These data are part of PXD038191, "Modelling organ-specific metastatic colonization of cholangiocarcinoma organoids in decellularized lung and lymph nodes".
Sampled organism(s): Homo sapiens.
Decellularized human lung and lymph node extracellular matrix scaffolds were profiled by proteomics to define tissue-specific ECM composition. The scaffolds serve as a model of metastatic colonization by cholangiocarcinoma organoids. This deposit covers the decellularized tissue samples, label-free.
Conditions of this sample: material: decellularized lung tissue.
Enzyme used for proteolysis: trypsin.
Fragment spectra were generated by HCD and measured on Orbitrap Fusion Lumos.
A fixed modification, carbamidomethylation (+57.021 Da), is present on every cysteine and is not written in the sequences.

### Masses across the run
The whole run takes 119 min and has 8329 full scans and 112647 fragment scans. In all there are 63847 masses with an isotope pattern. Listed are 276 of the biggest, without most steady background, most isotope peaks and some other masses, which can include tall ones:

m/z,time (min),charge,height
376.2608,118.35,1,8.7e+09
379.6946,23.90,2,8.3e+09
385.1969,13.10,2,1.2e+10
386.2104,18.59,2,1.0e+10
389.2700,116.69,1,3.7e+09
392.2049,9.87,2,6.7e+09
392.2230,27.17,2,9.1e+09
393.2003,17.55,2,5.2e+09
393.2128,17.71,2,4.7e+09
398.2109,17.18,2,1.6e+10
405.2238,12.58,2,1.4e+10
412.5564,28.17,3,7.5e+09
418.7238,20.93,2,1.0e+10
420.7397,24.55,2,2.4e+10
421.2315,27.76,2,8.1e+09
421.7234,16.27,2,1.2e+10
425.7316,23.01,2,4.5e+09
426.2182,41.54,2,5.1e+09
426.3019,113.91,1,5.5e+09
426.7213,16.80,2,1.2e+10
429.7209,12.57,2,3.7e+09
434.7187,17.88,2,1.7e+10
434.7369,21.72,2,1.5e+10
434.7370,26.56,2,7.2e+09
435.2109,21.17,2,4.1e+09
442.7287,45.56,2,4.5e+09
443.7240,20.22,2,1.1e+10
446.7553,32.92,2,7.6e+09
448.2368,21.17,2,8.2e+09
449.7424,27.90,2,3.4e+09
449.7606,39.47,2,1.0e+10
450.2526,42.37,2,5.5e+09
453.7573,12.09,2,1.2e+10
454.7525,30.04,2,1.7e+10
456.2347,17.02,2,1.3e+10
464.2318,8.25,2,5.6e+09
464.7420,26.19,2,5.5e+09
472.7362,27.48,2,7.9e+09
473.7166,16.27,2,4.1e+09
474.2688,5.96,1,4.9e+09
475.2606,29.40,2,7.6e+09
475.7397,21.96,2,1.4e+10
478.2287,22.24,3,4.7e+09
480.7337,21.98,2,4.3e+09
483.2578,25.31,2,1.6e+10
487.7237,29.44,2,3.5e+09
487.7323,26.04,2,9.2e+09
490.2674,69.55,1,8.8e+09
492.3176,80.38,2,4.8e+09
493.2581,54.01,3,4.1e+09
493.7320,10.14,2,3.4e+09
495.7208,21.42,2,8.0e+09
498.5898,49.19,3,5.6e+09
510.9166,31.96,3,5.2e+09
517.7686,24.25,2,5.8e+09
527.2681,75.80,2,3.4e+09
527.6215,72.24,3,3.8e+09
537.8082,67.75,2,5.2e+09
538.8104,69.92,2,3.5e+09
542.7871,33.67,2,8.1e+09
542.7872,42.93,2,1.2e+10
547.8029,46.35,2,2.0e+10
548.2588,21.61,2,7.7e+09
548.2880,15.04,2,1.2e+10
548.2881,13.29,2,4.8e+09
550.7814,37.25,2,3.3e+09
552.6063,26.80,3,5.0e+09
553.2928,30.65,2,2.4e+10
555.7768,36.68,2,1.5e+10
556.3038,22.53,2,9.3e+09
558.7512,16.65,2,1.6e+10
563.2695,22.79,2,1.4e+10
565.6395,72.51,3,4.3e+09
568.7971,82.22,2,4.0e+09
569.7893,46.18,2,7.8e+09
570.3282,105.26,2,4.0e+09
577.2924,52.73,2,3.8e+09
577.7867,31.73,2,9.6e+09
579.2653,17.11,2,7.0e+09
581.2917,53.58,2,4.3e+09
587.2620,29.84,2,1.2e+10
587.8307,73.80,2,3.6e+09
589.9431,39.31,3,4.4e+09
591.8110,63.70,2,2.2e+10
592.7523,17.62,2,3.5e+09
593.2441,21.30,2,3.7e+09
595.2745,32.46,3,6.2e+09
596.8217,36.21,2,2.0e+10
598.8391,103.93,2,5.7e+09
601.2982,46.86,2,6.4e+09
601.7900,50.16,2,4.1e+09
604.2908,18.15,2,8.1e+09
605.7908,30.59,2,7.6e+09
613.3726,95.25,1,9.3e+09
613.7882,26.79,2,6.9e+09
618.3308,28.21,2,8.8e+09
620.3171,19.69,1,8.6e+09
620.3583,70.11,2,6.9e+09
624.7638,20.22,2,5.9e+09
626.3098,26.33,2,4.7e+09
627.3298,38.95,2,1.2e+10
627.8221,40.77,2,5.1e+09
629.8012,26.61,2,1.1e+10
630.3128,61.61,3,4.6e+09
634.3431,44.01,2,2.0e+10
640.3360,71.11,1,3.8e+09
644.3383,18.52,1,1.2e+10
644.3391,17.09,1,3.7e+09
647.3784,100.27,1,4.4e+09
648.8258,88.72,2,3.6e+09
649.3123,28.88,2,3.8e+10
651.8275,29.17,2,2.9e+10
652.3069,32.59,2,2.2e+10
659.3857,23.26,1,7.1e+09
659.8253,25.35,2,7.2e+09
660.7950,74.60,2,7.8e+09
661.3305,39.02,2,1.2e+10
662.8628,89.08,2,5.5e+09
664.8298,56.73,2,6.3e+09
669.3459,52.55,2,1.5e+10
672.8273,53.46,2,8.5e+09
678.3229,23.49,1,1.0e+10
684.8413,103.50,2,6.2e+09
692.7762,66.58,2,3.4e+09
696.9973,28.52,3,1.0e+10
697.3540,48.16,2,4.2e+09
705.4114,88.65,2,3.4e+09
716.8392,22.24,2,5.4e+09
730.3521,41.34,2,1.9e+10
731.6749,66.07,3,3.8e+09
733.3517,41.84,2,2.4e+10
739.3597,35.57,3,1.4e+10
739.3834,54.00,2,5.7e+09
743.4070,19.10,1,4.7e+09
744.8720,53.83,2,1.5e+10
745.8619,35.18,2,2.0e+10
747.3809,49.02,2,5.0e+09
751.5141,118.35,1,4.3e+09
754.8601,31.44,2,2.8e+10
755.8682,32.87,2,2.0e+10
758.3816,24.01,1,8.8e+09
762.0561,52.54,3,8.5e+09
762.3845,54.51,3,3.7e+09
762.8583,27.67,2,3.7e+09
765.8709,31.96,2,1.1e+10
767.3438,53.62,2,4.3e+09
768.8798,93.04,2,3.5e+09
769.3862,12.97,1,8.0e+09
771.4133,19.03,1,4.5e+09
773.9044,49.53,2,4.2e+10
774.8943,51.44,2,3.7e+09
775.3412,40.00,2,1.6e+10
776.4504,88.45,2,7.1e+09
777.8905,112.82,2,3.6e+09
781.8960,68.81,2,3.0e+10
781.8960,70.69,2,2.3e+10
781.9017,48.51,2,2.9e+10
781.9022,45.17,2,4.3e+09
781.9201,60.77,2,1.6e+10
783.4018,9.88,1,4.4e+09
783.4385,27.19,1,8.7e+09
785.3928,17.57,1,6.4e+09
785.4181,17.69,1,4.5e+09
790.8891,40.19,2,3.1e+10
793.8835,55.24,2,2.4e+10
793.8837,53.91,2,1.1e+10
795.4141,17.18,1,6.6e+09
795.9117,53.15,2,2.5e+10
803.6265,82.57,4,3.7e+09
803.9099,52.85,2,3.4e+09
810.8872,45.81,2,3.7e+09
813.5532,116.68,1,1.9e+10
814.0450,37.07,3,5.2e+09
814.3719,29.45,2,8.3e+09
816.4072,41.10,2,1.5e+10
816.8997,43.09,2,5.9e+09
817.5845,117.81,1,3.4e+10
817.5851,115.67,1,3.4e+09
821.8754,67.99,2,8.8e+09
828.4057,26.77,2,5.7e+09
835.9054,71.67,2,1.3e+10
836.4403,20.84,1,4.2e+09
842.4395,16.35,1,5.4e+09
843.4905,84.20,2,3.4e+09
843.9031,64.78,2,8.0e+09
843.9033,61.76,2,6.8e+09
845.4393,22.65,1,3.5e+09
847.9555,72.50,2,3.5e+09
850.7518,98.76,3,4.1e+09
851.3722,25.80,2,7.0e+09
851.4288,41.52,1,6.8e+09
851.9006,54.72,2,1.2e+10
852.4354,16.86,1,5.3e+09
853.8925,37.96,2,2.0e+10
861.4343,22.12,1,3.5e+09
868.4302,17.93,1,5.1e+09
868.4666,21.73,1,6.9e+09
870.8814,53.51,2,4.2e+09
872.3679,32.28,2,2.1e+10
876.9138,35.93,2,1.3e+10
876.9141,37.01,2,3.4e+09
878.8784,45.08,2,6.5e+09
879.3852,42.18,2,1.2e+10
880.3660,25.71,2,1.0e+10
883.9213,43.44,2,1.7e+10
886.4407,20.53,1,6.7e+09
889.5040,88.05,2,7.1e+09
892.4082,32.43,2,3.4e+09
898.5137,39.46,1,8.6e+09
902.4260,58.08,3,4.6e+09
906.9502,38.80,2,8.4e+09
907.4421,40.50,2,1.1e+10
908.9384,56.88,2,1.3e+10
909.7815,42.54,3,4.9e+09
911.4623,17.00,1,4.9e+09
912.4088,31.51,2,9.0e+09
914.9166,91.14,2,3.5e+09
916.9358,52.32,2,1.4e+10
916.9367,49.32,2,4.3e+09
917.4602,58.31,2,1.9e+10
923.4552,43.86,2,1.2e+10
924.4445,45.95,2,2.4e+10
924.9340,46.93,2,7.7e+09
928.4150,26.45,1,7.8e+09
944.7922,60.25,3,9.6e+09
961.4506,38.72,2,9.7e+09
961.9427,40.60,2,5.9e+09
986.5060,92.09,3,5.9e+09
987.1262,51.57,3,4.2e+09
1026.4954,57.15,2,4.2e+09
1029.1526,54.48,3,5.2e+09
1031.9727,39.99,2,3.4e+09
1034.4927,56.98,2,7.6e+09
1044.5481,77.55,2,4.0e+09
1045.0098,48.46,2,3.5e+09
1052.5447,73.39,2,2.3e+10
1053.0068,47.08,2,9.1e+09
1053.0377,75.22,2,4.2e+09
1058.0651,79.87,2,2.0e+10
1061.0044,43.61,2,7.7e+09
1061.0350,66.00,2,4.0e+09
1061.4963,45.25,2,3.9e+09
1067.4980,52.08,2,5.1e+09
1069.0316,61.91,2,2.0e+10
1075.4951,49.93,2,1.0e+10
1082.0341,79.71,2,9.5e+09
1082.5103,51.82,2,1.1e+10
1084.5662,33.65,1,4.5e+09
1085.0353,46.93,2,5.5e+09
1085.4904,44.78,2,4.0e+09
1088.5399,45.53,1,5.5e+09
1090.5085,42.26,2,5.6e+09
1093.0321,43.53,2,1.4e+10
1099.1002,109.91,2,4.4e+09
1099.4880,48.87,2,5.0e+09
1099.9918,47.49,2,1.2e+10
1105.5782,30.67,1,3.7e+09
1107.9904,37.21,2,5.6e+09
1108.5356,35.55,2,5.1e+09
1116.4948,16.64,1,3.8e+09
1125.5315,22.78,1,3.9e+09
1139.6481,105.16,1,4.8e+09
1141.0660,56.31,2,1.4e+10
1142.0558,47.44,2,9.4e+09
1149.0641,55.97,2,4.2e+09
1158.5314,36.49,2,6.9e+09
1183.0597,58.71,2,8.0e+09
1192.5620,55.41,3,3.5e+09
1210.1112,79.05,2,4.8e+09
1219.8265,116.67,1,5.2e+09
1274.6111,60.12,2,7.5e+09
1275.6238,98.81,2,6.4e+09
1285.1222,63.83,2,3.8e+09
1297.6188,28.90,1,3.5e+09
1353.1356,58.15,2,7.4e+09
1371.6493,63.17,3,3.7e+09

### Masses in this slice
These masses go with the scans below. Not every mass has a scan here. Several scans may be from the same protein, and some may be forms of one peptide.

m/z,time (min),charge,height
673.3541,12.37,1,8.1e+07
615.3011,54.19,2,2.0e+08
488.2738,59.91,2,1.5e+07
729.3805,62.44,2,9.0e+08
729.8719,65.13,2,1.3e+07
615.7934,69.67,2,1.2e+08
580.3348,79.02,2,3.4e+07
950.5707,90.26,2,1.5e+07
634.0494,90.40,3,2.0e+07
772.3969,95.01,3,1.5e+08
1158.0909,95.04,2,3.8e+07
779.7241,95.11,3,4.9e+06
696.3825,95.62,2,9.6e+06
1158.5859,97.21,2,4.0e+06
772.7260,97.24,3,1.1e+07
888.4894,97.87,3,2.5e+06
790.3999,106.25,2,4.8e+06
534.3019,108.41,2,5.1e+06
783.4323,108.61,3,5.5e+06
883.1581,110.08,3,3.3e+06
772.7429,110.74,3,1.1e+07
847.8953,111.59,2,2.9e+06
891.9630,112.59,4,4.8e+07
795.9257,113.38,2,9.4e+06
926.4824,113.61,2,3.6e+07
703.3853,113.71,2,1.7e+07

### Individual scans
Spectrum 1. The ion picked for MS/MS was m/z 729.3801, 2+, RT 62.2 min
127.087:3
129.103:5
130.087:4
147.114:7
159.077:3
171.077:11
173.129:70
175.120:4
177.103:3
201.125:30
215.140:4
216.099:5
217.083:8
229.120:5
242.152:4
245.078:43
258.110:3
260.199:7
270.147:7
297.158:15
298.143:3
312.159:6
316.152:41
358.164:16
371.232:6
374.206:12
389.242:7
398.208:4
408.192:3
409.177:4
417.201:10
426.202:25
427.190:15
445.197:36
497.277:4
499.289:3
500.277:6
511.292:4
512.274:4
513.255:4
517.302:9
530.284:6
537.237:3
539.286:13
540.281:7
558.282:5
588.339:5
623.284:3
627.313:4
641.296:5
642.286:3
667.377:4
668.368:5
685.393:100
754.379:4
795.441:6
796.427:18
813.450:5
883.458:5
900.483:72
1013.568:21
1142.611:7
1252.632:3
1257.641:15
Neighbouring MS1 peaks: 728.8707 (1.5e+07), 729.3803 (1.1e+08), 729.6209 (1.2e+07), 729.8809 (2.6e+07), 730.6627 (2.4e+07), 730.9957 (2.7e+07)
Annotated peaks: 147.114 -> y1 +K | 260.199 -> y2 +L | 389.242 -> y3 +E | 517.302 -> y4 +Q | 588.339 -> y5 +A | 685.393 -> y6 +P | 813.450 -> y7 +Q | 900.483 -> y8 +S | 1013.568 -> y9 +I | 1142.611 -> y10 +E | 1257.641 -> y11 +D | 201.125 -> b2 +SL | 316.152 -> b3 +D | 445.197 -> b4 +E | 558.282 -> b5 +I | 129.103 -> y1-H2O | 130.087 -> y1-NH3 | 371.232 -> y3-H2O | 499.289 -> y4-H2O | 500.277 -> y4-NH3 | 667.377 -> y6-H2O | 668.368 -> y6-NH3 | 795.441 -> y7-H2O | 796.427 -> y7-NH3 | 883.458 -> y8-NH3 | 298.143 -> b3-H2O | 427.190 -> b4-H2O | 173.129 -> a2 | 417.201 -> a4 | 530.284 -> a5 | 216.099 -> int(SQ) | 217.083 -> int(DE-CO) | 229.120 -> int(LD) | 245.078 -> int(DE) | 258.110 -> int(QE) | 297.158 -> int(QPA) | 358.164 -> int(LDE) | 426.202 -> int(PAQE) | 539.286 -> int(PAQEL)
Potential peptides:
  SLDEISQPAQELK | confident, 99%

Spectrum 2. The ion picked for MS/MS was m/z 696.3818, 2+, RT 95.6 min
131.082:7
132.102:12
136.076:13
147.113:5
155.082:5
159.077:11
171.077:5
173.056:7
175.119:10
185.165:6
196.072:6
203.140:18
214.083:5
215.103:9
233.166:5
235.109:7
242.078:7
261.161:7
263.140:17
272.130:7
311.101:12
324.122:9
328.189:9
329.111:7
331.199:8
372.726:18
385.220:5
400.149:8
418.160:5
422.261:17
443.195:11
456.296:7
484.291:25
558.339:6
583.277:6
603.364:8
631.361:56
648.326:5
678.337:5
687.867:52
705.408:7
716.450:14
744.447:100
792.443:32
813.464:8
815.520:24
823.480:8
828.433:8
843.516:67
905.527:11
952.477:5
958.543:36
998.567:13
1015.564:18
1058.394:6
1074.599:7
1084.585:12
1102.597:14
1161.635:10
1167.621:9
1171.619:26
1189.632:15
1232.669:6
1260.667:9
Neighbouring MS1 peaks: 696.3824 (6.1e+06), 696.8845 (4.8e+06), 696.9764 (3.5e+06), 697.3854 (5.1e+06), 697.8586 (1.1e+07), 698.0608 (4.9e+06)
Annotated peaks: 132.102 -> y1 +L | 203.140 -> y2 +A | 648.326 -> y7 | 385.220 -> b3 +RDI | 484.291 -> b4 +V | 631.361 -> b5 +F | 744.447 -> b6 +L | 372.726 -> b6^2 | 843.516 -> b7 +V | 422.261 -> b7^2 | 958.543 -> b8 +D | 1015.564 -> b9 +G | 1102.597 -> b10 +S | 1189.632 -> b11 +S | 1260.667 -> b12 +A | 1084.585 -> b10-H2O | 1171.619 -> b11-H2O | 456.296 -> a4 | 603.364 -> a5 | 716.450 -> a6 | 815.520 -> a7 | 1074.599 -> a10 | 1161.635 -> a11 | 1232.669 -> a12 | 687.867 -> precursor-NH3^2 | 131.082 -> int(SA-CO) | 159.077 -> int(SA) | 173.056 -> int(DG) | 215.103 -> int(VD) | 233.166 -> int(FL-CO) | 261.161 -> int(FL) | 328.189 -> int(DIV)
Potential peptides:
  RDIVFLVDGSSAL | confident, 99%

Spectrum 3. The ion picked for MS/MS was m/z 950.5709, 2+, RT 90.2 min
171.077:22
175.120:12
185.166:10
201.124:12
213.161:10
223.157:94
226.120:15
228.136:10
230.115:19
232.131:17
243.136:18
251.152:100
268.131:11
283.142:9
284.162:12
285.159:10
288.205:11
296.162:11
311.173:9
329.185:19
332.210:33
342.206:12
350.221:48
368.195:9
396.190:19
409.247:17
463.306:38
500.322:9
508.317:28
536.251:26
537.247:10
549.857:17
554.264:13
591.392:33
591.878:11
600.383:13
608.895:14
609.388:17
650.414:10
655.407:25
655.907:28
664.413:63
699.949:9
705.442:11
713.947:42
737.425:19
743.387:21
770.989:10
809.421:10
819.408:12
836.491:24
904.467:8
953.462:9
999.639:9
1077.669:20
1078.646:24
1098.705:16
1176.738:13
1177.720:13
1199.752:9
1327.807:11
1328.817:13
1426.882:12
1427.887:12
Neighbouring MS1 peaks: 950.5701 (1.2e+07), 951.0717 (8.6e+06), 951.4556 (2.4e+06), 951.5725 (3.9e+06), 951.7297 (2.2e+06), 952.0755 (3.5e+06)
Annotated peaks: 232.131 -> y2 +VN | 251.152 -> b2 +HI | 350.221 -> b3 +V | 463.306 -> b4 +L | 999.639 -> b9 | 500.322 -> b9^2 | 1098.705 -> b10 +V | 549.857 -> b10^2 | 1199.752 -> b11 +T | 600.383 -> b11^2 | 1327.807 -> b12 +Q | 664.413 -> b12^2 | 1426.882 -> b13 +V | 713.947 -> b13^2 | 332.210 -> b3-H2O | 655.407 -> b12-H2O^2 | 705.442 -> b13-NH3^2 | 223.157 -> a2 | 185.166 -> int(IV-CO) | 201.124 -> int(VT) | 213.161 -> int(IV) | 228.136 -> int(QV) | 230.115 -> int(TQ) | 243.136 -> int(IE) | 296.162 -> int(PPT) | 311.173 -> int(VTQ-H2O) | 329.185 -> int(VTQ) | 342.206 -> int(VIE) | 409.247 -> int(PPTI) | 508.317 -> int(PPTIV) | 655.907 -> b12-H2O^2 13C | 1328.817 -> b12 13C | 1427.887 -> b13 13C
Potential peptides:
  HIVLKPPTIVTQVIEVN | confident, 99%

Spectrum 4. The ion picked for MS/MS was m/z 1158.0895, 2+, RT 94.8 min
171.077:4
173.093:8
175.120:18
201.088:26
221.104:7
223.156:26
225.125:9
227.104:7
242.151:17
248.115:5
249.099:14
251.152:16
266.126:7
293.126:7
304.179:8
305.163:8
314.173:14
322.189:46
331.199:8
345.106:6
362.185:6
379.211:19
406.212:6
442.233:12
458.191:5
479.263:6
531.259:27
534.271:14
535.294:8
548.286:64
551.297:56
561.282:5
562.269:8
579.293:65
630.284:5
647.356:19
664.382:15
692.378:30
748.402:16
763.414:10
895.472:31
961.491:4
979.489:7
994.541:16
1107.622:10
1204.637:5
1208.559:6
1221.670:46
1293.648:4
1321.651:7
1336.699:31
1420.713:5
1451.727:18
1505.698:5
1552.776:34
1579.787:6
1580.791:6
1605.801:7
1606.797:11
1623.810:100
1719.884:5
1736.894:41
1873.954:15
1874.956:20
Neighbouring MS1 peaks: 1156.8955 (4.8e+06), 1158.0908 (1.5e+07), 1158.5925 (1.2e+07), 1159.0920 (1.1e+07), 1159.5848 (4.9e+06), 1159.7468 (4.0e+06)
Annotated peaks: 175.120 -> y1 +R | 322.189 -> y2 +F | 548.286 -> y4 +PE | 647.356 -> y5 +V | 748.402 -> y6 +T | 895.472 -> y7 +F | 994.541 -> y8 +V | 1107.622 -> y9 +L | 1221.670 -> y10 +N | 1336.699 -> y11 +D | 1451.727 -> y12 +D | 1552.776 -> y13 +T | 1623.810 -> y14 +A | 1736.894 -> y15 +I | 1873.954 -> y16 +H | 201.088 -> b2 +AE | 314.173 -> b3 +L | 442.233 -> b4 +Q | 579.293 -> b5 +H | 692.378 -> b6 +I | 763.414 -> b7 +A | 979.489 -> b9 +TD | 1208.559 -> b11 +DN | 1321.651 -> b12 +L | 1420.713 -> b13 +V | 304.179 -> y2-H2O | 305.163 -> y2-NH3 | 531.259 -> y4-NH3 | 1204.637 -> y10-NH3 | 1605.801 -> y14-H2O | 1606.797 -> y14-NH3 | 561.282 -> b5-H2O | 562.269 -> b5-NH3 | 173.093 -> a2 | 551.297 -> a5 | 664.382 -> a6 | 1293.648 -> a12 | 223.156 -> int(HI-CO) | 227.104 -> int(PE) | 242.151 -> int(LQ) | 251.152 -> int(HI) | 266.126 -> int(QH) | 345.106 -> int(DDN) | 379.211 -> int(LQH) | 458.191 -> int(DDNL) | 1874.956 -> y16 13C
Potential peptides:
  AELQHIATDDNLVFTVPEFR | confident, 99%

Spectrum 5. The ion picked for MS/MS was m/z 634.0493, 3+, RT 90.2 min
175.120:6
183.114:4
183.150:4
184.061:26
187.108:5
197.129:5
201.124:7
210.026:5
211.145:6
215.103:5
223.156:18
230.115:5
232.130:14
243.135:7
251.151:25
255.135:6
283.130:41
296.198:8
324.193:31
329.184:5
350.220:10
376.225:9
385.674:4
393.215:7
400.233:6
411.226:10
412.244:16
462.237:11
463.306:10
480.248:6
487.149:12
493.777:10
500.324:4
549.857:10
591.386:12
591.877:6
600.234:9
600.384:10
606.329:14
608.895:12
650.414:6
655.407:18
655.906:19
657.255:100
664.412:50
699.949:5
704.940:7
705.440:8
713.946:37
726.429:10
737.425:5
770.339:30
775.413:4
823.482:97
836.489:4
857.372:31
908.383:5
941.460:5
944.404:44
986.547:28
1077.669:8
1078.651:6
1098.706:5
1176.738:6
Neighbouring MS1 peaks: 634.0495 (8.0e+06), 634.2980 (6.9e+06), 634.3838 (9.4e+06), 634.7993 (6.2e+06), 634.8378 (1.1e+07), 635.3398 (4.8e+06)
Same neutral mass as scan 3, in a different charge state and at about the same time. The peaks in common include that scan's b4, b9^2, b10, b10^2, b11^2, b12^2, b13^2 and y2.
Annotated peaks: 232.130 -> y2 +VN | 251.151 -> b2 +HI | 350.220 -> b3 +V | 463.306 -> b4 +L | 500.324 -> b9^2 | 1098.706 -> b10 +V | 549.857 -> b10^2 | 600.384 -> b11^2 +T | 664.412 -> b12^2 +Q | 713.946 -> b13^2 +V | 215.103 -> y2-NH3 | 655.407 -> b12-H2O^2 | 704.940 -> b13-H2O^2 | 705.440 -> b13-NH3^2 | 223.156 -> a2 | 329.184 -> int(VTQ) | 655.906 -> b12-H2O^2 13C
Potential peptides:
  HIVLKPPTIVTQVIEVN | confident, 99%

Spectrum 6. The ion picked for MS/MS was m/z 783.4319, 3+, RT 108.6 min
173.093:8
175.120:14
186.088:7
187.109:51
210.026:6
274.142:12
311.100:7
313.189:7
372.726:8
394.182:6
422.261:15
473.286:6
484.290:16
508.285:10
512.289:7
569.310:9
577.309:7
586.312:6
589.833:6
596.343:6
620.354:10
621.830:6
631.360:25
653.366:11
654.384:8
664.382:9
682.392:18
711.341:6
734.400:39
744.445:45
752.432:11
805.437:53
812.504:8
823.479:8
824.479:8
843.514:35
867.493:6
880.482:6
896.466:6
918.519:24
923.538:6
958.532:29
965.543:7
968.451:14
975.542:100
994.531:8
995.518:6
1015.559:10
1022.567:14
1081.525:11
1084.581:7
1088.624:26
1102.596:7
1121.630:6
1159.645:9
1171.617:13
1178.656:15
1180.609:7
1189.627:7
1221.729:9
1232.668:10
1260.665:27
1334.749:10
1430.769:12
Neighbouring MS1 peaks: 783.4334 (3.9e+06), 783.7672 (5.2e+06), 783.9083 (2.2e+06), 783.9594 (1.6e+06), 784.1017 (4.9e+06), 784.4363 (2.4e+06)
Compared with scan 2, the neutral mass is about 956.52 Da heavier. Recurring here: scan 2's b6^2, b7, b7^2, b8, b9, b10, b11 and b12. Moved by the same mass: scan 2's y1 to 1088.624 (y10 here).
Annotated peaks: 175.120 -> y1 +R | 473.286 -> y4 +NAI | 620.354 -> y5 +F | 734.400 -> y6 +N | 805.437 -> y7 +A | 918.519 -> y8 +L | 975.542 -> y9 +G | 1088.624 -> y10 +L | 484.290 -> b4 | 631.360 -> b5 +F | 744.445 -> b6 +L | 372.726 -> b6^2 | 843.514 -> b7 +V | 422.261 -> b7^2 | 958.532 -> b8 +D | 1015.559 -> b9 +G | 508.285 -> b9^2 | 1102.596 -> b10 +S | 1189.627 -> b11 +S | 1260.665 -> b12 +A | 1430.769 -> b14 +LG | 1084.581 -> b10-H2O | 1171.617 -> b11-H2O | 586.312 -> b11-H2O^2 | 621.830 -> b12-H2O^2 | 1232.668 -> a12 | 186.088 -> int(AN)
Potential peptides:
  RDIVFLVDGSSALGLANFNAIR | confident, 99%

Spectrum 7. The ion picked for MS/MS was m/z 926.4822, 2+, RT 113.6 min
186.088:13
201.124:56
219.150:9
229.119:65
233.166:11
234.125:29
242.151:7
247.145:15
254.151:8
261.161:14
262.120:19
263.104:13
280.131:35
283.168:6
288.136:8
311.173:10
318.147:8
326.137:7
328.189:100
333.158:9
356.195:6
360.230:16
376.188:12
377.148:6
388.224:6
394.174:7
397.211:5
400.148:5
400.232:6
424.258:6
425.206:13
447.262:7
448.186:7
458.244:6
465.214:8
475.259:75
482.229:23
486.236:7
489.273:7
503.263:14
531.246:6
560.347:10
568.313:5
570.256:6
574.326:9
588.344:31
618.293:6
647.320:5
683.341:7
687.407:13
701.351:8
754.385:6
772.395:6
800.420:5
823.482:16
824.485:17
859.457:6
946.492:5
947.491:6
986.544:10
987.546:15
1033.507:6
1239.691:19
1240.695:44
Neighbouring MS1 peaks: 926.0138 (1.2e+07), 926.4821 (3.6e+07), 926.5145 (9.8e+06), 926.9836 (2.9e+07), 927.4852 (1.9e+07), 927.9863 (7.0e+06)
Annotated peaks: 280.131 -> y2 +FN | 394.174 -> y3 +N | 465.214 -> y4 +A | 229.119 -> b2 +DI | 328.189 -> b3 +V | 475.259 -> b4 +F | 588.344 -> b5 +L | 687.407 -> b6 +V | 859.457 -> b8 +DG | 946.492 -> b9 +S | 262.120 -> y2-H2O | 263.104 -> y2-NH3 | 377.148 -> y3-NH3 | 448.186 -> y4-NH3 | 618.293 -> y6-NH3 | 201.124 -> a2 | 447.262 -> a4 | 560.347 -> a5 | 186.088 -> int(AN) | 219.150 -> int(VF-CO) | 233.166 -> int(FL-CO) | 242.151 -> int(ALG) | 247.145 -> int(VF) | 261.161 -> int(FL) | 333.158 -> int(ANF) | 356.195 -> int(GLAN) | 360.230 -> int(IVF) | 947.491 -> b9 13C
Potential peptides:
  DIVFLVDGSSALGLANFN | confident, 99%

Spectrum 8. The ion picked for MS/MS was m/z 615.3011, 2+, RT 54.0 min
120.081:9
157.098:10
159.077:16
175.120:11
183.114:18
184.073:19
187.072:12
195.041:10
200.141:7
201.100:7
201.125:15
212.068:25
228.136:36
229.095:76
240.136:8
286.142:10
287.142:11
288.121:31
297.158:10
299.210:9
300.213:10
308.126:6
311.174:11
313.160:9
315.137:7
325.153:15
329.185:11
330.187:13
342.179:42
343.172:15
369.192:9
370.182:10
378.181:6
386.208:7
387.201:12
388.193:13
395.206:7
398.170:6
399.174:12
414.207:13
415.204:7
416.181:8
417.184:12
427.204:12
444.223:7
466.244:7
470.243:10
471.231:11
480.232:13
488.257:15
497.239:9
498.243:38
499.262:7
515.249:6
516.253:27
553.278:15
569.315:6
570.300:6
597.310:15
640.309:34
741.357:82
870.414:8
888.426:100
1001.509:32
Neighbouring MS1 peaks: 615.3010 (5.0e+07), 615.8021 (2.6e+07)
Annotated peaks: 175.120 -> y1 +R | 395.206 -> y3 +GY | 466.244 -> y4 +A | 553.278 -> y5 +S | 640.309 -> y6 +S | 741.357 -> y7 +T | 888.426 -> y8 +F | 1001.509 -> y9 +L | 229.095 -> b2 +NN | 342.179 -> b3 +L | 378.181 -> y3-NH3 | 870.414 -> y8-H2O | 212.068 -> b2-NH3 | 325.153 -> b3-NH3 | 201.100 -> a2 | 159.077 -> int(SA) | 200.141 -> int(NL-CO) | 228.136 -> int(NL) | 120.081 -> F immonium
Potential peptides:
  NNLFTSSAGYR | confident, 99%

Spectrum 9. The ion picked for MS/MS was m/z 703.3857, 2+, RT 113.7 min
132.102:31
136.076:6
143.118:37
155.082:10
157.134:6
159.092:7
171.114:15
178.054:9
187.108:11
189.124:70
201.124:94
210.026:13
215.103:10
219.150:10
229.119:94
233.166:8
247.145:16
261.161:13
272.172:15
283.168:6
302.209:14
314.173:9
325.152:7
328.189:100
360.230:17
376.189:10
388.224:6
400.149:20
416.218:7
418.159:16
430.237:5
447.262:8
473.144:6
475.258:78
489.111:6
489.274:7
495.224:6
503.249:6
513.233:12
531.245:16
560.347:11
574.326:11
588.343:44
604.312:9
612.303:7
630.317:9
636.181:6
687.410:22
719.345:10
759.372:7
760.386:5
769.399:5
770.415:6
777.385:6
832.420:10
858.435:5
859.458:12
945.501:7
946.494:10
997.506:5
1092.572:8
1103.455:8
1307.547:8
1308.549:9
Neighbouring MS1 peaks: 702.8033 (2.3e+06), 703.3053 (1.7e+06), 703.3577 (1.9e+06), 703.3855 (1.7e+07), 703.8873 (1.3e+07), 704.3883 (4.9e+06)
Relative to scan 7, this peptide measures about 446.19 Da lighter. Shared peaks include scan 7's b2, b3, b4, b5, b6, b8 and b9.
Annotated peaks: 132.102 -> y1 +L | 189.124 -> y2 +G | 302.209 -> y3 +L | 229.119 -> b2 +DI | 328.189 -> b3 +V | 475.258 -> b4 +F | 588.343 -> b5 +L | 687.410 -> b6 +V | 859.458 -> b8 +DG | 946.494 -> b9 +S | 171.114 -> y2-H2O | 201.124 -> a2 | 447.262 -> a4 | 560.347 -> a5 | 187.108 -> int(VD-CO) | 215.103 -> int(VD) | 219.150 -> int(VF-CO) | 233.166 -> int(FL-CO) | 247.145 -> int(VF) | 261.161 -> int(FL) | 360.230 -> int(IVF)
Potential peptides:
  DIVFLVDGSSALGL | confident, 99%

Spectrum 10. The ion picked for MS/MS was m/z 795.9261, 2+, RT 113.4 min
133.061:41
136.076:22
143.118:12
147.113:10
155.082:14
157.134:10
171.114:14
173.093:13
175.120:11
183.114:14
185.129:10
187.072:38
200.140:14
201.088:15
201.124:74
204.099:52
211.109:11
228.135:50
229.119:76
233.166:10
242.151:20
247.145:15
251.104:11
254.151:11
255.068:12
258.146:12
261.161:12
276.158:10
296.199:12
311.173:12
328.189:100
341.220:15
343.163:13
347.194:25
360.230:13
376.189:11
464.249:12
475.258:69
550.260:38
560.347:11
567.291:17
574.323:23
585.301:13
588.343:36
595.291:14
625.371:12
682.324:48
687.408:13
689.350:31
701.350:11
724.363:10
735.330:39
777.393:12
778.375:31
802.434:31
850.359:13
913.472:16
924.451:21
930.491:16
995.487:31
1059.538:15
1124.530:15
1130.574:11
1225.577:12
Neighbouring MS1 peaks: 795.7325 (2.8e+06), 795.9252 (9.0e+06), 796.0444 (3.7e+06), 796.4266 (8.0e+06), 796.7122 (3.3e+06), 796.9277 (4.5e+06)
Against scan 9, this peptide measures about 185.08 Da heavier. Recurring here: scan 9's b2, b3, b4, b5 and b6.
Annotated peaks: 133.061 -> y1 +N | 204.099 -> y2 +A | 229.119 -> b2 +DI | 328.189 -> b3 +V | 475.258 -> b4 +F | 588.343 -> b5 +L | 687.408 -> b6 +V | 802.434 -> b7 +D | 187.072 -> y2-NH3 | 211.109 -> b2-H2O | 201.124 -> a2 | 560.347 -> a5 | 242.151 -> int(ALG) | 360.230 -> int(IVF)
Potential peptides:
  DIVFLVDGSSALGLAN | confident, 99%

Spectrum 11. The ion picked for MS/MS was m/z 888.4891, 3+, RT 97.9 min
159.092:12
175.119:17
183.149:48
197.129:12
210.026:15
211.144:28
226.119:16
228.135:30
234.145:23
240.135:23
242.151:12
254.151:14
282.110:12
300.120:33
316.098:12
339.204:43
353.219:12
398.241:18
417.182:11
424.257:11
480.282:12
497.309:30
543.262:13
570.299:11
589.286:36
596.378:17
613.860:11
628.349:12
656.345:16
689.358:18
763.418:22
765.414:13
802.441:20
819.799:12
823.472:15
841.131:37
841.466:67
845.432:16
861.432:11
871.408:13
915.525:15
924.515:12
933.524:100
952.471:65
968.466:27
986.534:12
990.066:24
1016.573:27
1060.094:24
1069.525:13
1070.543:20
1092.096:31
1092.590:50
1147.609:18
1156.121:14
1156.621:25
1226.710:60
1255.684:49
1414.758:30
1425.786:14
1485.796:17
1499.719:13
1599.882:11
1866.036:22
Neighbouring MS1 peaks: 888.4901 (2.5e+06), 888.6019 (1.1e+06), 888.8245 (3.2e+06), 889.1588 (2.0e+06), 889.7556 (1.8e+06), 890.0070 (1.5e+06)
Annotated peaks: 234.145 -> y2 +SK | 589.286 -> y5 +PEE | 1414.758 -> y13 | 1485.796 -> y14 +A | 1866.036 -> y18 | 933.524 -> y18^2 | 990.066 -> y19^2 +L | 1092.096 -> y21^2 +GM[Oxidation] | 1156.121 -> y22^2 +Q | 841.131 -> y24^3 +PL | 240.135 -> b3 +AAP | 353.219 -> b4 +L | 924.515 -> y18-H2O^2 | 1060.094 -> y21-CH4SO^2 | 1147.609 -> y22-NH3^2 | 339.204 -> int(PLQ) | 543.262 -> int(PLQGM[Oxidation]) | 656.345 -> int(PLQGM[Oxidation]L) | 841.466 -> y24^3 13C | 1092.590 -> y21^2 13C | 1156.621 -> y22^2 13C
Potential peptides:
  AAPLQGM[Oxidation]LPGLLAPLRTLSGTPEESK | probable, 90%

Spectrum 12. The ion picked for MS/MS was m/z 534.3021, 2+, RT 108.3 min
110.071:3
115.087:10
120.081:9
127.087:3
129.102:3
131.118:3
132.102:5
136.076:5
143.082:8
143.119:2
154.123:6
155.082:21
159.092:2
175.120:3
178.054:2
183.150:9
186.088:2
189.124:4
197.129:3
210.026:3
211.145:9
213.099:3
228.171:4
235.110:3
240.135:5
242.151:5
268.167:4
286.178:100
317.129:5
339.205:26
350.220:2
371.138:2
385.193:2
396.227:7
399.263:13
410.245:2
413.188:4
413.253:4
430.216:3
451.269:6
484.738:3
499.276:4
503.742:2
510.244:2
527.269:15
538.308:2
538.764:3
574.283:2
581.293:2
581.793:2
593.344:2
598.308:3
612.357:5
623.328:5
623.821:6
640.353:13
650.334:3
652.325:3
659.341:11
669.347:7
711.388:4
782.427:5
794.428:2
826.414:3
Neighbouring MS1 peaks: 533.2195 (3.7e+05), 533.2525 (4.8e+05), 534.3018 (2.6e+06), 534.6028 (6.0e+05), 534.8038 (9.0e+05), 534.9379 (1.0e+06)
Annotated peaks: 132.102 -> y1 +L | 189.124 -> y2 +G | 286.178 -> y3 +P | 399.263 -> y4 +L | 143.082 -> b2 +AA | 240.135 -> b3 +P | 538.308 -> b6 +LQG | 669.347 -> b7 +M | 782.427 -> b8 +L | 268.167 -> y3-H2O | 115.087 -> a2 | 317.129 -> int(QGM) | 339.205 -> int(PLQ) | 396.227 -> int(PLQG) | 410.245 -> int(APLQ) | 430.216 -> int(LQGM) | 527.269 -> int(PLQGM) | 640.353 -> int(PLQGML)
Potential peptides:
  AAPLQGMLPGL | confident, 99%

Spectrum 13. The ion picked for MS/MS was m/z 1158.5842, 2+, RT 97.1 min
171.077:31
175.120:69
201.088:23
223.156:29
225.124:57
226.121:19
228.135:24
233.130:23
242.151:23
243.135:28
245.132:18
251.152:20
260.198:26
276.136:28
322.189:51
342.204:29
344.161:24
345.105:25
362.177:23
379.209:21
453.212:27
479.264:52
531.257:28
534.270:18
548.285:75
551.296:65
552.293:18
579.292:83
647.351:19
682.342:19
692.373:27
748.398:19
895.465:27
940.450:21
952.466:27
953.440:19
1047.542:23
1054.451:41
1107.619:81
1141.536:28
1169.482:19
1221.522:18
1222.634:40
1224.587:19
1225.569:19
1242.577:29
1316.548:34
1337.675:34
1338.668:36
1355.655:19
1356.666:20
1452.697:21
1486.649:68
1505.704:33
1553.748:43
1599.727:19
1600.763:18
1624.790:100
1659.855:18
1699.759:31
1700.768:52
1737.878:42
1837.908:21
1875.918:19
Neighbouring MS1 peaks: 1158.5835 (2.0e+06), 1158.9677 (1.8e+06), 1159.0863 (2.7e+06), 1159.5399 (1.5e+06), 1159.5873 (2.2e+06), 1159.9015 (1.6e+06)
Relative to scan 4, this peptide measures about 0.99 Da heavier. The peaks in common include that scan's b6, y1, y2, y4, y5, y6, y7 and y9. Moved by the same mass: that scan's y10 to 1222.634, y11 to 1337.675, y12 to 1452.697, y13 to 1553.748, y14 to 1624.790.
Annotated peaks: 175.120 -> y1 +R | 322.189 -> y2 +F | 548.285 -> y4 +PE | 647.351 -> y5 +V | 748.398 -> y6 +T | 895.465 -> y7 +F | 1107.619 -> y9 +LV | 1222.634 -> y10 +N[Deamidated] | 1337.675 -> y11 +D | 1452.697 -> y12 +D | 1553.748 -> y13 +T | 1624.790 -> y14 +A | 1737.878 -> y15 +I | 201.088 -> b2 +AE | 579.292 -> b5 +LQH | 692.373 -> b6 +I | 531.257 -> y4-NH3 | 551.296 -> a5 | 379.209 -> int(LQH) | 1338.668 -> y11 13C
Potential peptides:
  AELQHIATDDN[Deamidated]LVFTVPEFR | confident, 99%

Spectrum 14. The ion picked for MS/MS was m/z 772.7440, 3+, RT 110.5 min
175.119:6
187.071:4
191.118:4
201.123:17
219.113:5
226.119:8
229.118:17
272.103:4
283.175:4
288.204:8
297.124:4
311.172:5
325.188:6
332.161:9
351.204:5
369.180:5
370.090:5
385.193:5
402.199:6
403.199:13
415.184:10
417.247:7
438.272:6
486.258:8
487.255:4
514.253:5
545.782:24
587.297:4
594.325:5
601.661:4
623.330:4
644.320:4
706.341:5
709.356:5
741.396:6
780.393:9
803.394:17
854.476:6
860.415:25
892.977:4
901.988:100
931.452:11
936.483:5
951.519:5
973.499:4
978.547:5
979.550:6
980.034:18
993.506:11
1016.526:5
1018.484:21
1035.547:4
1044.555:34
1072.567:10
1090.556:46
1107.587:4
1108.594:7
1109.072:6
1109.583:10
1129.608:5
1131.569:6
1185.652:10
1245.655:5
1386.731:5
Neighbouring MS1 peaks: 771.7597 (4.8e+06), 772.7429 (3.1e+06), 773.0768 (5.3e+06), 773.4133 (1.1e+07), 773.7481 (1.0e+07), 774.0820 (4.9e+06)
Annotated peaks: none made
Potential peptides: no confident match

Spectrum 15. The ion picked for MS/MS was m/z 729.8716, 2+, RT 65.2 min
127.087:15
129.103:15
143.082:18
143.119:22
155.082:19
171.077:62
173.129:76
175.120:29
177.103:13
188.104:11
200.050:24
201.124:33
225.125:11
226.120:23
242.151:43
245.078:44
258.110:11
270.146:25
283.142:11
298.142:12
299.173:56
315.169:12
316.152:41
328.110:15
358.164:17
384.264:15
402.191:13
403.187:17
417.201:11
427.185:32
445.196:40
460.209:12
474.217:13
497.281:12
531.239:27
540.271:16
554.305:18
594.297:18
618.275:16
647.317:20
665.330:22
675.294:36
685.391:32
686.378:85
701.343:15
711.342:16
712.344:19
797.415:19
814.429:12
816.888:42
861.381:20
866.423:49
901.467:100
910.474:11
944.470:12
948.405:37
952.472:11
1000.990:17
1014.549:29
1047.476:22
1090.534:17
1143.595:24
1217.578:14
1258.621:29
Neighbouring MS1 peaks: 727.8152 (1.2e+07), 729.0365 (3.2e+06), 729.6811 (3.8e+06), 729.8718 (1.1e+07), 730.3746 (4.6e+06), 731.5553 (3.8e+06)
Relative to scan 1, the neutral mass is about 0.98 Da heavier. Recurring here: that scan's b2, b3 and b4. Shifted by that mass: scan 1's y6 to 686.378, y7 to 814.429, y8 to 901.467, y9 to 1014.549, y10 to 1143.595.
Annotated peaks: 686.378 -> y6 | 814.429 -> y7 +Q | 901.467 -> y8 +S | 1014.549 -> y9 +I | 1143.595 -> y10 +E | 1258.621 -> y11 +D | 201.124 -> b2 +SL | 316.152 -> b3 +D | 445.196 -> b4 +E | 129.103 -> y1-H2O | 797.415 -> y7-NH3 | 298.142 -> b3-H2O | 427.185 -> b4-H2O | 540.271 -> b5-H2O | 173.129 -> a2 | 417.201 -> a4 | 358.164 -> int(LDE)
Potential peptides:
  SLDEISQPAQ[Deamidated]ELK | probable, 85%

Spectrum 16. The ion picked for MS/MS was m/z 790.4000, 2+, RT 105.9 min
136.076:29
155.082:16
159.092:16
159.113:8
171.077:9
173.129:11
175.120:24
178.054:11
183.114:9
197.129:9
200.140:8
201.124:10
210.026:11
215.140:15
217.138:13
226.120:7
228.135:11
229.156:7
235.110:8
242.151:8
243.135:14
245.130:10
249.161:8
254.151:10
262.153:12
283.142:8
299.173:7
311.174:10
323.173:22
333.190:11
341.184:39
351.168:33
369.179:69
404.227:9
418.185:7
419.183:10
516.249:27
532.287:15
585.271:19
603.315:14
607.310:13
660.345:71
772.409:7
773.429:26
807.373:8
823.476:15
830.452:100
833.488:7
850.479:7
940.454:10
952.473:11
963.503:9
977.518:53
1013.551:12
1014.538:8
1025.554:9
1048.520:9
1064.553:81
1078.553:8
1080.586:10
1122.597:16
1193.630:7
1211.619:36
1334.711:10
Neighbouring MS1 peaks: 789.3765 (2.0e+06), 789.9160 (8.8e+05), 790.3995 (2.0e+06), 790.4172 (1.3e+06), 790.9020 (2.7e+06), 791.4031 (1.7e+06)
Annotated peaks: 175.120 -> y1 +R | 262.153 -> y2 +S | 333.190 -> y3 +A | 404.227 -> y4 +A | 532.287 -> y5 +Q | 660.345 -> y7 +GA | 773.429 -> y8 +L | 830.452 -> y9 +G | 977.518 -> y10 +F | 1064.553 -> y11 +S | 1211.619 -> y12 +F | 369.179 -> b4 | 516.249 -> b5 +F | 807.373 -> b8 +SFG | 1048.520 -> b11 +LGA | 351.168 -> b4-H2O | 585.271 -> b6-H2O | 155.082 -> a2 | 341.184 -> a4 | 228.135 -> int(GLG) | 235.110 -> int(FS) | 242.151 -> int(LGA) | 299.173 -> int(GLGA)
Potential peptides:
  [Gln->pyro-Glu]-QASVFSFGLGAQAASR | confident, 99%

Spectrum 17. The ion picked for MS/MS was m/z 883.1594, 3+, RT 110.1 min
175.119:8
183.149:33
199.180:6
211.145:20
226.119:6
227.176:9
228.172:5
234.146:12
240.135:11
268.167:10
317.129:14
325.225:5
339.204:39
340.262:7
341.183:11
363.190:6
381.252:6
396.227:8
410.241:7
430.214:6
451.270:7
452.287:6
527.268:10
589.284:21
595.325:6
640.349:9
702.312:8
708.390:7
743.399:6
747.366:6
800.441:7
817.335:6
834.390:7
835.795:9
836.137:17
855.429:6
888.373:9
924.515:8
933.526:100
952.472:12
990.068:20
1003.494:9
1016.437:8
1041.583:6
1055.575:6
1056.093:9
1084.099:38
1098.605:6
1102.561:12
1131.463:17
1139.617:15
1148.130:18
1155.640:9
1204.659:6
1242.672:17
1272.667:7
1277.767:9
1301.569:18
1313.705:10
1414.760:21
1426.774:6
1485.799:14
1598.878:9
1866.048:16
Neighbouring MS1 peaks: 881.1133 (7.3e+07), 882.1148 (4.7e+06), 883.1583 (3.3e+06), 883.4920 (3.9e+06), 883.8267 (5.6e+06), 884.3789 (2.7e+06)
Relative to scan 11, the neutral mass is about 15.99 Da lighter. Shared peaks include that scan's b3, y2, y5, y13, y14, y18, y18^2 and y19^2. Moved by the same mass, divided by the ion's charge: scan 11's y21^2 to 1084.099, y22^2 to 1148.130, y24^3 to 835.795.
Annotated peaks: 234.146 -> y2 +SK | 363.190 -> y3 +E | 589.284 -> y5 +PE | 747.366 -> y7 +GT | 834.390 -> y8 +S | 1414.760 -> y13 | 1485.799 -> y14 +A | 743.399 -> y14^2 | 1598.878 -> y15 +L | 1866.048 -> y18 +PGL | 933.526 -> y18^2 | 990.068 -> y19^2 +L | 1055.575 -> y20^2 +M | 1084.099 -> y21^2 +G | 1148.130 -> y22^2 +Q | 1204.659 -> y23^2 +L | 835.795 -> y24^3 +P | 240.135 -> b3 +AAP | 924.515 -> y18-H2O^2 | 1139.617 -> y22-NH3^2 | 1242.672 -> b25-NH3^2 | 183.149 -> int(PL-CO) | 199.180 -> int(LL-CO) | 211.145 -> int(PL) | 227.176 -> int(LL) | 268.167 -> int(LPG) | 317.129 -> int(QGM) | 339.204 -> int(PLQ) | 381.252 -> int(LPGL) | 396.227 -> int(PLQG) | 410.241 -> int(APLQ) | 430.214 -> int(LQGM) | 452.287 -> int(PGLLA) | 527.268 -> int(PLQGM) | 640.349 -> int(PLQGML) | 836.137 -> y24^3 13C
Potential peptides:
  AAPLQGMLPGLLAPLRTLSGTPEESK | confident, 99%

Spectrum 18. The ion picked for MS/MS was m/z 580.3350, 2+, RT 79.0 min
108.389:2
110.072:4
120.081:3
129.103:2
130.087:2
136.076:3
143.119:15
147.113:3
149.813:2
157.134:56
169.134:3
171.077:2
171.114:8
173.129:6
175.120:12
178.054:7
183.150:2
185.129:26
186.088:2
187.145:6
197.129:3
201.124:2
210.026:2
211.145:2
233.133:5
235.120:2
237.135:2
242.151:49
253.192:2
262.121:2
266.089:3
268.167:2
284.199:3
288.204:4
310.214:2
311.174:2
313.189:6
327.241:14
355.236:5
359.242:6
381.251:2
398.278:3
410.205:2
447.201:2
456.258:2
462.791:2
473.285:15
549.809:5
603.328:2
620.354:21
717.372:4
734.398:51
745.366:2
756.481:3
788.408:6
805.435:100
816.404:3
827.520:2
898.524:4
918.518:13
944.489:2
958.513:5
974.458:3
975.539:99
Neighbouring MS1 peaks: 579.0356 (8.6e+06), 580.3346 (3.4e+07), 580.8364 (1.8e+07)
Compared with scan 6, this peptide measures about 1188.62 Da lighter. Recurring here: scan 6's y1, y4, y5, y6, y7, y8 and y9. Moved by the same mass: that scan's b14 to 242.151 (b3 here).
Annotated peaks: 175.120 -> y1 +R | 288.204 -> y2 +I | 359.242 -> y3 +A | 473.285 -> y4 +N | 620.354 -> y5 +F | 734.398 -> y6 +N | 805.435 -> y7 +A | 918.518 -> y8 +L | 975.539 -> y9 +G | 185.129 -> b2 +AL | 242.151 -> b3 +G | 355.236 -> b4 +L | 456.258 -> y4-NH3 | 603.328 -> y5-NH3 | 717.372 -> y6-NH3 | 788.408 -> y7-NH3 | 958.513 -> y9-NH3 | 157.134 -> a2 | 327.241 -> a4 | 143.119 -> int(LG-CO) | 171.114 -> int(LG) | 186.088 -> int(AN) | 262.121 -> int(NF) | 284.199 -> int(LGL) | 447.201 -> int(ANFN) | 120.081 -> F immonium
Potential peptides:
  ALGLANFNAIR | confident, 99%

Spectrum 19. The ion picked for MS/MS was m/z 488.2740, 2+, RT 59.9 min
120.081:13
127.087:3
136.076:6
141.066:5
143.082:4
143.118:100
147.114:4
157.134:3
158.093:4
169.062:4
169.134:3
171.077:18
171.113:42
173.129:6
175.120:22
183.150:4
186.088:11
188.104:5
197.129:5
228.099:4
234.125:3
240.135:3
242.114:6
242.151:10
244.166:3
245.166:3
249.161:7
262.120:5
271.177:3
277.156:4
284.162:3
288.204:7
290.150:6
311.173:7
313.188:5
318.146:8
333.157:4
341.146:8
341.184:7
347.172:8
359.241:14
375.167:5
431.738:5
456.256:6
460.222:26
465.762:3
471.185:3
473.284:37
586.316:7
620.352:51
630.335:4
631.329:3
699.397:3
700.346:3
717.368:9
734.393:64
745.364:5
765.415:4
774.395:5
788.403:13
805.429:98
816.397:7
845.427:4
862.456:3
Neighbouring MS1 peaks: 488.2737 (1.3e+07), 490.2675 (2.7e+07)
Compared with scan 18, this peptide measures about 184.12 Da lighter. Shared peaks include that scan's y1, y2, y3, y4, y5, y6 and y7. Shifted by that mass: that scan's b4 to 171.113 (b2 here).
Annotated peaks: 175.120 -> y1 +R | 288.204 -> y2 +I | 359.241 -> y3 +A | 473.284 -> y4 +N | 620.352 -> y5 +F | 734.393 -> y6 +N | 805.429 -> y7 +A | 171.113 -> b2 +GL | 242.151 -> b3 +A | 158.093 -> y1-NH3 | 271.177 -> y2-NH3 | 456.256 -> y4-NH3 | 717.368 -> y6-NH3 | 788.403 -> y7-NH3 | 143.118 -> a2 | 186.088 -> int(AN) | 234.125 -> int(NF-CO) | 262.120 -> int(NF) | 333.157 -> int(ANF) | 120.081 -> F immonium
Potential peptides:
  GLANFNAIR | confident, 99%

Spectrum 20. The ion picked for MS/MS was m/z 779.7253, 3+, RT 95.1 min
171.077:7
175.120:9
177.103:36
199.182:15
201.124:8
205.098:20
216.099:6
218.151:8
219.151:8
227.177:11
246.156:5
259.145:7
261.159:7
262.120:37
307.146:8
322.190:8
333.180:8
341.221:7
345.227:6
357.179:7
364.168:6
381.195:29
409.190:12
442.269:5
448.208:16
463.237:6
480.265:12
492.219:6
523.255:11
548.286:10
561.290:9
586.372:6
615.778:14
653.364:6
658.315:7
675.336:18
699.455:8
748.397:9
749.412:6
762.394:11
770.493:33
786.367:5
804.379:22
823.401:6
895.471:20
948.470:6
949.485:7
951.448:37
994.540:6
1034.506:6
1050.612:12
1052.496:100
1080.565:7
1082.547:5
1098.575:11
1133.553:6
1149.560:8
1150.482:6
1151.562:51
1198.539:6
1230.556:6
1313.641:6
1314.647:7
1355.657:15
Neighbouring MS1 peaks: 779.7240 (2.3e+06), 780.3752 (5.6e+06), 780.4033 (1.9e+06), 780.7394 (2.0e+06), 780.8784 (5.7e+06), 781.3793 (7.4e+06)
Annotated peaks: 175.120 -> y1 +R | 322.190 -> y2 +F | 548.286 -> y4 +PE | 748.397 -> y6 +TV | 895.471 -> y7 +F | 994.540 -> y8 +V | 823.401 -> y14^2 | 948.470 -> y16^2 +HI | 675.336 -> y17^3 +Q | 1133.553 -> y19^2 +EL | 1230.556 -> b11 | 615.778 -> b11^2
Potential peptides:
  AELQHIATDDNLVFTVPEFR + a sodium ion in place of a proton (+21.982 Da) (site open) | possible, 40%

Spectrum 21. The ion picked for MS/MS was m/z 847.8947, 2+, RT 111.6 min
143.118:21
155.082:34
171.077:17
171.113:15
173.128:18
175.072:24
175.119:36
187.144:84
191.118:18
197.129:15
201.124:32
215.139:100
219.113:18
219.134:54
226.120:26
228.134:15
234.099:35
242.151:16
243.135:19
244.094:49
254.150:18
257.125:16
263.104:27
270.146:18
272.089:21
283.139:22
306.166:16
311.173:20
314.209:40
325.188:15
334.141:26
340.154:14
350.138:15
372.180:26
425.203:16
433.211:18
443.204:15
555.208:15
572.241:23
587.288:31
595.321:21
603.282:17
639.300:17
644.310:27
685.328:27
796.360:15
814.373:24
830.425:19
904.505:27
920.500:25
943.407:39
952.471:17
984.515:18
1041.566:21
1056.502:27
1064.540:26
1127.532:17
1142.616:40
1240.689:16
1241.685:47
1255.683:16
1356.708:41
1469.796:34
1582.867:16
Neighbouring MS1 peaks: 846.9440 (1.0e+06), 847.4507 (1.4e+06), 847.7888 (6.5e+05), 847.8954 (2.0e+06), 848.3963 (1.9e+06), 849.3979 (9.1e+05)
Annotated peaks: 219.134 -> y2 +SL | 306.166 -> y3 +S | 639.300 -> y6 +AFD | 244.094 -> b3 +GAD | 572.241 -> b6 +QAE | 685.328 -> b7 +L | 814.373 -> b8 +E | 943.407 -> b9 +E | 1056.502 -> b10 +I | 1127.532 -> b11 +A | 201.124 -> y2-H2O | 555.208 -> b6-NH3 | 796.360 -> b8-H2O | 334.141 -> int(AFD) | 350.138 -> int(FDS) | 372.180 -> int(ELE)
Potential peptides:
  GADQAELEEIAFDSSL | confident, 99%

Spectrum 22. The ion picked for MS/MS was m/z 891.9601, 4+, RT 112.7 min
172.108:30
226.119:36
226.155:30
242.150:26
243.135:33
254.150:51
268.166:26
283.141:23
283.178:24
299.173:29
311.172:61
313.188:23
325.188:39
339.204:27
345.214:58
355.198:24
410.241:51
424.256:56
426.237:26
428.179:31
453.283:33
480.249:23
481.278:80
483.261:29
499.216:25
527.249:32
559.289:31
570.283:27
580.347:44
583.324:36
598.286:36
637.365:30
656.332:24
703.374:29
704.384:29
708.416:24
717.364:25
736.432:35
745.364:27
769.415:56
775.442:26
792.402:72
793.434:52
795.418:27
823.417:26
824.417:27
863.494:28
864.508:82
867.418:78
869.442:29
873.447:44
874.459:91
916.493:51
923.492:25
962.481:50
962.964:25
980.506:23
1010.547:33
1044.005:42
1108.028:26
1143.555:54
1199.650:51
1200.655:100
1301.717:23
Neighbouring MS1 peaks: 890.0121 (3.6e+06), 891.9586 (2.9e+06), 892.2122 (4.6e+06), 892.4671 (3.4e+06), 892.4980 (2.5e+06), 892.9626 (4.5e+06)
Annotated peaks: 345.214 -> y3 +PTK | 583.324 -> y5 +TH | 869.442 -> y14^2 | 962.481 -> y16^2 +AD | 1044.005 -> y17^2 +Y | 1108.028 -> y18^2 +Q | 1143.555 -> y19^2 +A | 243.135 -> b2 +LE | 656.332 -> b6 | 769.415 -> b7 +L | 1010.547 -> b9 +IQ
Potential peptides:
  LEIGQDLIQVAVAQYADTVRPEFYFN[Deamidated]THPTK | likely, 80%

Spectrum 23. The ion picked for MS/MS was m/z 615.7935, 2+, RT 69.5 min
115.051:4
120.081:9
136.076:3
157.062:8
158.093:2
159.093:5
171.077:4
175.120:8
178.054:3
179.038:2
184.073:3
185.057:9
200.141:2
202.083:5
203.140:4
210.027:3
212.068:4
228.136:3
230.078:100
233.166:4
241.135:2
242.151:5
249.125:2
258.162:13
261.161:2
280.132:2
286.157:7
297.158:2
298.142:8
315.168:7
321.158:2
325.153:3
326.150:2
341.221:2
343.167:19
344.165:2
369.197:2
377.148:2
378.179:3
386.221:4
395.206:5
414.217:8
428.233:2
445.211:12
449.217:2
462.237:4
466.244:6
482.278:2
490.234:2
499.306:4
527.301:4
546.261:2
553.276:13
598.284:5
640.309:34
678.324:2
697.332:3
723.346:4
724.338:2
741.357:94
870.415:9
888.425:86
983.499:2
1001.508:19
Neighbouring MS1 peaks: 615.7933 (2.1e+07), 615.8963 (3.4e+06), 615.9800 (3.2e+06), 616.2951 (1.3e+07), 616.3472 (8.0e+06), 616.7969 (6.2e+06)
Relative to scan 8, this peptide measures about 0.98 Da heavier. Recurring here: that scan's y1, y3, y4, y5, y6, y7, y8 and y9. Moved by the same mass: scan 8's b2 to 230.078, b3 to 343.167.
Annotated peaks: 175.120 -> y1 +R | 395.206 -> y3 +GY | 466.244 -> y4 +A | 553.276 -> y5 +S | 640.309 -> y6 +S | 741.357 -> y7 +T | 888.425 -> y8 +F | 1001.508 -> y9 +L | 230.078 -> b2 +NN[Deamidated] | 343.167 -> b3 +L | 490.234 -> b4 +F | 158.093 -> y1-NH3 | 321.158 -> y2-NH3 | 378.179 -> y3-NH3 | 449.217 -> y4-NH3 | 723.346 -> y7-H2O | 870.415 -> y8-H2O | 983.499 -> y9-H2O | 212.068 -> b2-H2O | 325.153 -> b3-H2O | 202.083 -> a2 | 315.168 -> a3 | 462.237 -> a4 | 233.166 -> int(LF-CO) | 249.125 -> int(FT) | 261.161 -> int(LF) | 120.081 -> F immonium | 136.076 -> Y immonium
Potential peptides:
  NN[Deamidated]LFTSSAGYR | possible, 60%
  N[Deamidated]NLFTSSAGYR | possible, 40%
Too few site-determining ions to place the modification firmly.

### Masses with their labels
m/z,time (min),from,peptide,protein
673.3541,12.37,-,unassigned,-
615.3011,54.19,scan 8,NNLFTSSAGYR,COL6A3
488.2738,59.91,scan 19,GLANFNAIR,COL6A3
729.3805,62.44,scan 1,SLDEISQPAQELK,COL6A3
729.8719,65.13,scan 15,SLDEISQPAQ[Deamidated]ELK,COL6A3
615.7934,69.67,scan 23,NN[Deamidated]LFTSSAGYR (site uncertain),COL6A3
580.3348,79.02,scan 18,ALGLANFNAIR,COL6A3
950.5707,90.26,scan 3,HIVLKPPTIVTQVIEVN,COL6A3
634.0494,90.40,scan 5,HIVLKPPTIVTQVIEVN,COL6A3
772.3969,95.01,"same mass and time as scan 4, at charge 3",AELQHIATDDNLVFTVPEFR,COL6A3
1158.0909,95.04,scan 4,AELQHIATDDNLVFTVPEFR,COL6A3
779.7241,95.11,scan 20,"AELQHIATDDNLVFTVPEFR, carrying a sodium ion in place of a proton (+21.982 Da) at an undetermined site (only a guess)","COL6A3, if the peptide is right"
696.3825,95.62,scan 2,RDIVFLVDGSSAL,COL6A3
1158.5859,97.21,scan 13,AELQHIATDDN[Deamidated]LVFTVPEFR,COL6A3
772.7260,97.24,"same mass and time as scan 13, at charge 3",AELQHIATDDN[Deamidated]LVFTVPEFR,COL6A3
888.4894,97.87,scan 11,AAPLQGM[Oxidation]LPGLLAPLRTLSGTPEESK,a variant or close relative of COL6A3
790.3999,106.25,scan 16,[Gln->pyro-Glu]-QASVFSFGLGAQAASR,COL6A3
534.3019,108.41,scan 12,AAPLQGMLPGL,COL6A3
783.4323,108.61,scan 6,RDIVFLVDGSSALGLANFNAIR,COL6A3
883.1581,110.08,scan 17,AAPLQGMLPGLLAPLRTLSGTPEESK,a variant or close relative of COL6A3
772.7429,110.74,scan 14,unassigned,-
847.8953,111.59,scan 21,GADQAELEEIAFDSSL,COL6A3
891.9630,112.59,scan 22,LEIGQDLIQVAVAQYADTVRPEFYFN[Deamidated]THPTK (uncertain),"COL6A3, if the peptide is right"
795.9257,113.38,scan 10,DIVFLVDGSSALGLAN,COL6A3
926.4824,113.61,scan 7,DIVFLVDGSSALGLANFN,COL6A3
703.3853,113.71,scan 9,DIVFLVDGSSALGL,COL6A3

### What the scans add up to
- Scans 1, 2, 3, 4, 5, 6, 7, 8, 9, 10, 11, 12, 13, 15, 16, 17, 18, 19, 21 and 23: 15 peptides of Collagen alpha-3(VI) chain (COL6A3, P12111) or of its close relatives. Scans 20 and 22 may belong here too.